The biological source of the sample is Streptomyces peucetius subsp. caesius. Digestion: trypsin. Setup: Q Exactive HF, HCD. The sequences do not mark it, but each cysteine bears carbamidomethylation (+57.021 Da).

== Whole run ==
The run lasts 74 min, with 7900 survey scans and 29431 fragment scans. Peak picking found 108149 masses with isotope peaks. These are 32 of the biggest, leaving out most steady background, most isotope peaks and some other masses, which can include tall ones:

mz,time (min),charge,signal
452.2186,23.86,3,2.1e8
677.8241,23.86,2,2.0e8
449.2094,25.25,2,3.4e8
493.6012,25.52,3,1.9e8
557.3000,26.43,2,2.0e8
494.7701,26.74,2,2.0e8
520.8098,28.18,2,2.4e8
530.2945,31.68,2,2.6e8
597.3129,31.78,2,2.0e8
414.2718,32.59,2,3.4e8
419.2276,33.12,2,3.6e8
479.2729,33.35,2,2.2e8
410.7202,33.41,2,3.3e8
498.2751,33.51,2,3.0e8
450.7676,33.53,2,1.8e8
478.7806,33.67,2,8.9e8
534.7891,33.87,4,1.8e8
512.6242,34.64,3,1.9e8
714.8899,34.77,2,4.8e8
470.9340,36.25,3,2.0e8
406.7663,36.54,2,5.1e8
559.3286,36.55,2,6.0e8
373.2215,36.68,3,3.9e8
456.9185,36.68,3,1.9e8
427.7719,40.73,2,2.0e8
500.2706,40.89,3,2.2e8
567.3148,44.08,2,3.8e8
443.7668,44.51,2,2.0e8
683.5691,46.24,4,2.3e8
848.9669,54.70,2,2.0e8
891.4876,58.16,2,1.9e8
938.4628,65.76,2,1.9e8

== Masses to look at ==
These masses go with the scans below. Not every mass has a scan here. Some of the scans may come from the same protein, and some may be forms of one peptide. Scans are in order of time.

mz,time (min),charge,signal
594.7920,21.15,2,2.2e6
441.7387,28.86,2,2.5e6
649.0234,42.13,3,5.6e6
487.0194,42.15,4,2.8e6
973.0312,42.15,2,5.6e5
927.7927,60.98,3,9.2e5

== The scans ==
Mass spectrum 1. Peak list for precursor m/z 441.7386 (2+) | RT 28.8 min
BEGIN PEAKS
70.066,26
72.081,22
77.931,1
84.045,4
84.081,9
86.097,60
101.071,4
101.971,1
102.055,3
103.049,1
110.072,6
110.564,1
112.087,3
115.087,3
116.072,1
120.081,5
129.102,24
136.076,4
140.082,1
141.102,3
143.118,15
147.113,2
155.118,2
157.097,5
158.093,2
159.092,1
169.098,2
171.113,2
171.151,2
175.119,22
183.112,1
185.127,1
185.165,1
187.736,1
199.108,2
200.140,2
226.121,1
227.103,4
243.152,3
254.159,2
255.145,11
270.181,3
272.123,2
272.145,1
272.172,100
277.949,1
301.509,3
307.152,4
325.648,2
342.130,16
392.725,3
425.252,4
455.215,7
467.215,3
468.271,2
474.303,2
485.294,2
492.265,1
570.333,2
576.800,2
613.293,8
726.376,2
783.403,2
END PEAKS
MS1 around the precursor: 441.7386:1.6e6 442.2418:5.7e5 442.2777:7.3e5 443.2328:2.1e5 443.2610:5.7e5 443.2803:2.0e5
Candidates:
1) VGLPEDPR (confidence 0.95)
What each peak is: P immonium 70.066, V immonium 72.081, E-H2O immonium 84.045, L/I immonium 86.097, E immonium 102.055, R-NH3 immonium 112.087, a2 129.102, int. GL-CO 143.118, b2 157.097, y1-NH3 158.093, int. GL 171.113, y1 175.119, int. PE-CO 199.108, int. PE 227.103, y2-H2O 254.159, y2-NH3 255.145, b3 270.181, y2 272.172, y5²⁺ 307.152, int. PED 342.130, int. LPED 455.215, y5 613.293, y6 726.376, y7 783.403

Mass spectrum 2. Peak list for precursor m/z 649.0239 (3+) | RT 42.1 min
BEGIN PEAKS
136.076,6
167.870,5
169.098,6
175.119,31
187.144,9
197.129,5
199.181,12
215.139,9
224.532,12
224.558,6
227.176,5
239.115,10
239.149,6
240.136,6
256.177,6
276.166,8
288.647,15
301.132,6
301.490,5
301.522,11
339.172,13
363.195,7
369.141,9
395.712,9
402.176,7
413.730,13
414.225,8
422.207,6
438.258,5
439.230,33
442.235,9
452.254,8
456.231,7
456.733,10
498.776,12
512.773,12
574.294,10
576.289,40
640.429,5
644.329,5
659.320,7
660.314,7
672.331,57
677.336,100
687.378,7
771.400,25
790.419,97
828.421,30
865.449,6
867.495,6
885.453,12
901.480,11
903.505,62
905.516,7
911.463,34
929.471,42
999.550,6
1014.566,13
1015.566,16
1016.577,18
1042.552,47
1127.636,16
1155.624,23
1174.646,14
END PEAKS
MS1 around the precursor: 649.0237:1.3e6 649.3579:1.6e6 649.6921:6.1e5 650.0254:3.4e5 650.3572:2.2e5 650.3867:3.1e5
Candidates:
1) VRETGEVGTLLITHYTR (confidence 0.99)
What each peak is: Y immonium 136.076, y1 175.119, int. TL-CO 187.144, int. TL-H2O 197.129, int. LL-CO 199.181, int. TL 215.139, int. LL 227.176, int. TH 239.115, b2-NH3 239.149, b2 256.177, y2 276.166, y4²⁺ 288.647, int. HY 301.132, y5²⁺ 339.172, y6²⁺ 395.712, int. THY 402.176, y3-NH3 422.207, y3 439.230, y7²⁺ 452.254, b9-H2O²⁺ 456.231, b10-H2O²⁺ 512.773, y4 576.289, y5-H2O 659.320, y5-NH3 660.314, b6 672.331, y5 677.336, b7 771.400, y6 790.419, b8 828.421, y7 903.505, b9-H2O 911.463, b9 929.471, b10 1042.552

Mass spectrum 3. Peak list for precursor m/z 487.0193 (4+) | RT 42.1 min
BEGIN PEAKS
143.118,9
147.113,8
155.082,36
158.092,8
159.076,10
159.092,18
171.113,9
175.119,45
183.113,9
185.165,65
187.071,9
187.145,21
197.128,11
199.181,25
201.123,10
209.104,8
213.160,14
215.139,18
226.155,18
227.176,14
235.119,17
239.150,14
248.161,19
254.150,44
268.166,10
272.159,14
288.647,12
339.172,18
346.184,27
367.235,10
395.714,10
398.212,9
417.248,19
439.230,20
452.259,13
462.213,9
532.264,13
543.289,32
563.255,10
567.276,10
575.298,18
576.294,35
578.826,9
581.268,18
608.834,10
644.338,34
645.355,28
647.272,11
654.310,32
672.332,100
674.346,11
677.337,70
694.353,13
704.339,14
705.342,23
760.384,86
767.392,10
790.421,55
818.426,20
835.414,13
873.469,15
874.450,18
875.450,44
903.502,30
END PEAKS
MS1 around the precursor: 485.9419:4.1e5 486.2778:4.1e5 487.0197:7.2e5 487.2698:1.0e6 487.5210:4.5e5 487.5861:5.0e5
The same neutral mass as scan 2, at another charge and at about the same time. Recurring here: scan 2's y4, y4²⁺, y5, y5²⁺, y6, y6²⁺, y7 and y7²⁺.
Candidates:
1) VRETGEVGTLLITHYTR (confidence 0.99)
What each peak is: y1-NH3 158.092, y1 175.119, b2-NH3 239.150, int. GTL-H2O 254.150, int. GTL 272.159, y4²⁺ 288.647, y5²⁺ 339.172, y6²⁺ 395.714, y3 439.230, y7²⁺ 452.259, b5 543.289, y4 576.294, y10-H2O²⁺ 578.826, a6 644.338, b6 672.332, y5 677.337, y6 790.421, y7 903.502

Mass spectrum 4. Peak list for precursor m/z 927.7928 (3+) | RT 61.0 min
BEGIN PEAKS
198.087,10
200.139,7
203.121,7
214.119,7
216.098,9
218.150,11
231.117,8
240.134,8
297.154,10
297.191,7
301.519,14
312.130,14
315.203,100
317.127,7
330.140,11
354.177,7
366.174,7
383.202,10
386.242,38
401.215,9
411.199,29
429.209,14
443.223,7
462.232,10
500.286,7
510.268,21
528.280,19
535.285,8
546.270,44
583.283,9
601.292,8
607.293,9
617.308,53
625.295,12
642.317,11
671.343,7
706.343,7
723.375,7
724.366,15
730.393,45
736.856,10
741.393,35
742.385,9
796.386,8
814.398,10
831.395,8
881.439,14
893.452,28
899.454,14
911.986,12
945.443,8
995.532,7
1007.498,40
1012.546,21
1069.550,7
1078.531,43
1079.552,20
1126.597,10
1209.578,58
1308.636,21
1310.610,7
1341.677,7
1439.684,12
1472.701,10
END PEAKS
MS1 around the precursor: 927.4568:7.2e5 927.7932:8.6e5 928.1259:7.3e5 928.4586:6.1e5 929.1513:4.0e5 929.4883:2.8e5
Candidates:
1) AGGGSVVNVSALGGSQMVMANYLACAPAK selected as M+1 (confidence 0.99)
What each peak is: int. SQ-H2O 198.087, y2-H2O 200.139, int. MV-CO 203.121, int. VN 214.119, int. SQ 216.098, y2 218.150, int. MV 231.117, int. APA 240.134, y3-H2O 297.191, b5-H2O 312.130, y3 315.203, int. MAN 317.127, b5 330.140, y4 386.242, a6 401.215, b6-H2O 411.199, b6 429.209, int. ANYL 462.232, a7 500.286, b7-H2O 510.268, b7 528.280, y5 546.270, y6 617.308, b8-NH3 625.295, b8 642.317, b9-H2O 723.375, b9-NH3 724.366, y7 730.393, b9 741.393, b11-H2O 881.439, y8 893.452, b11 899.454, b12-NH3 995.532, y9 1007.498, b12 1012.546, b13 1069.550, y10 1078.531, b14 1126.597, y11 1209.578, y12 1308.636, b16 1341.677, y13 1439.684, b17 1472.701

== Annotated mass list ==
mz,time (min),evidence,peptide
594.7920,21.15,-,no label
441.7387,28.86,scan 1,VGLPEDPR
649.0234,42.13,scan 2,VRETGEVGTLLITHYTR
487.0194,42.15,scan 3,VRETGEVGTLLITHYTR
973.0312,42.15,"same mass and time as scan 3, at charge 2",VRETGEVGTLLITHYTR
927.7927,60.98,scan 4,AGGGSVVNVSALGGSQMVMANYLACAPAK selected as M+1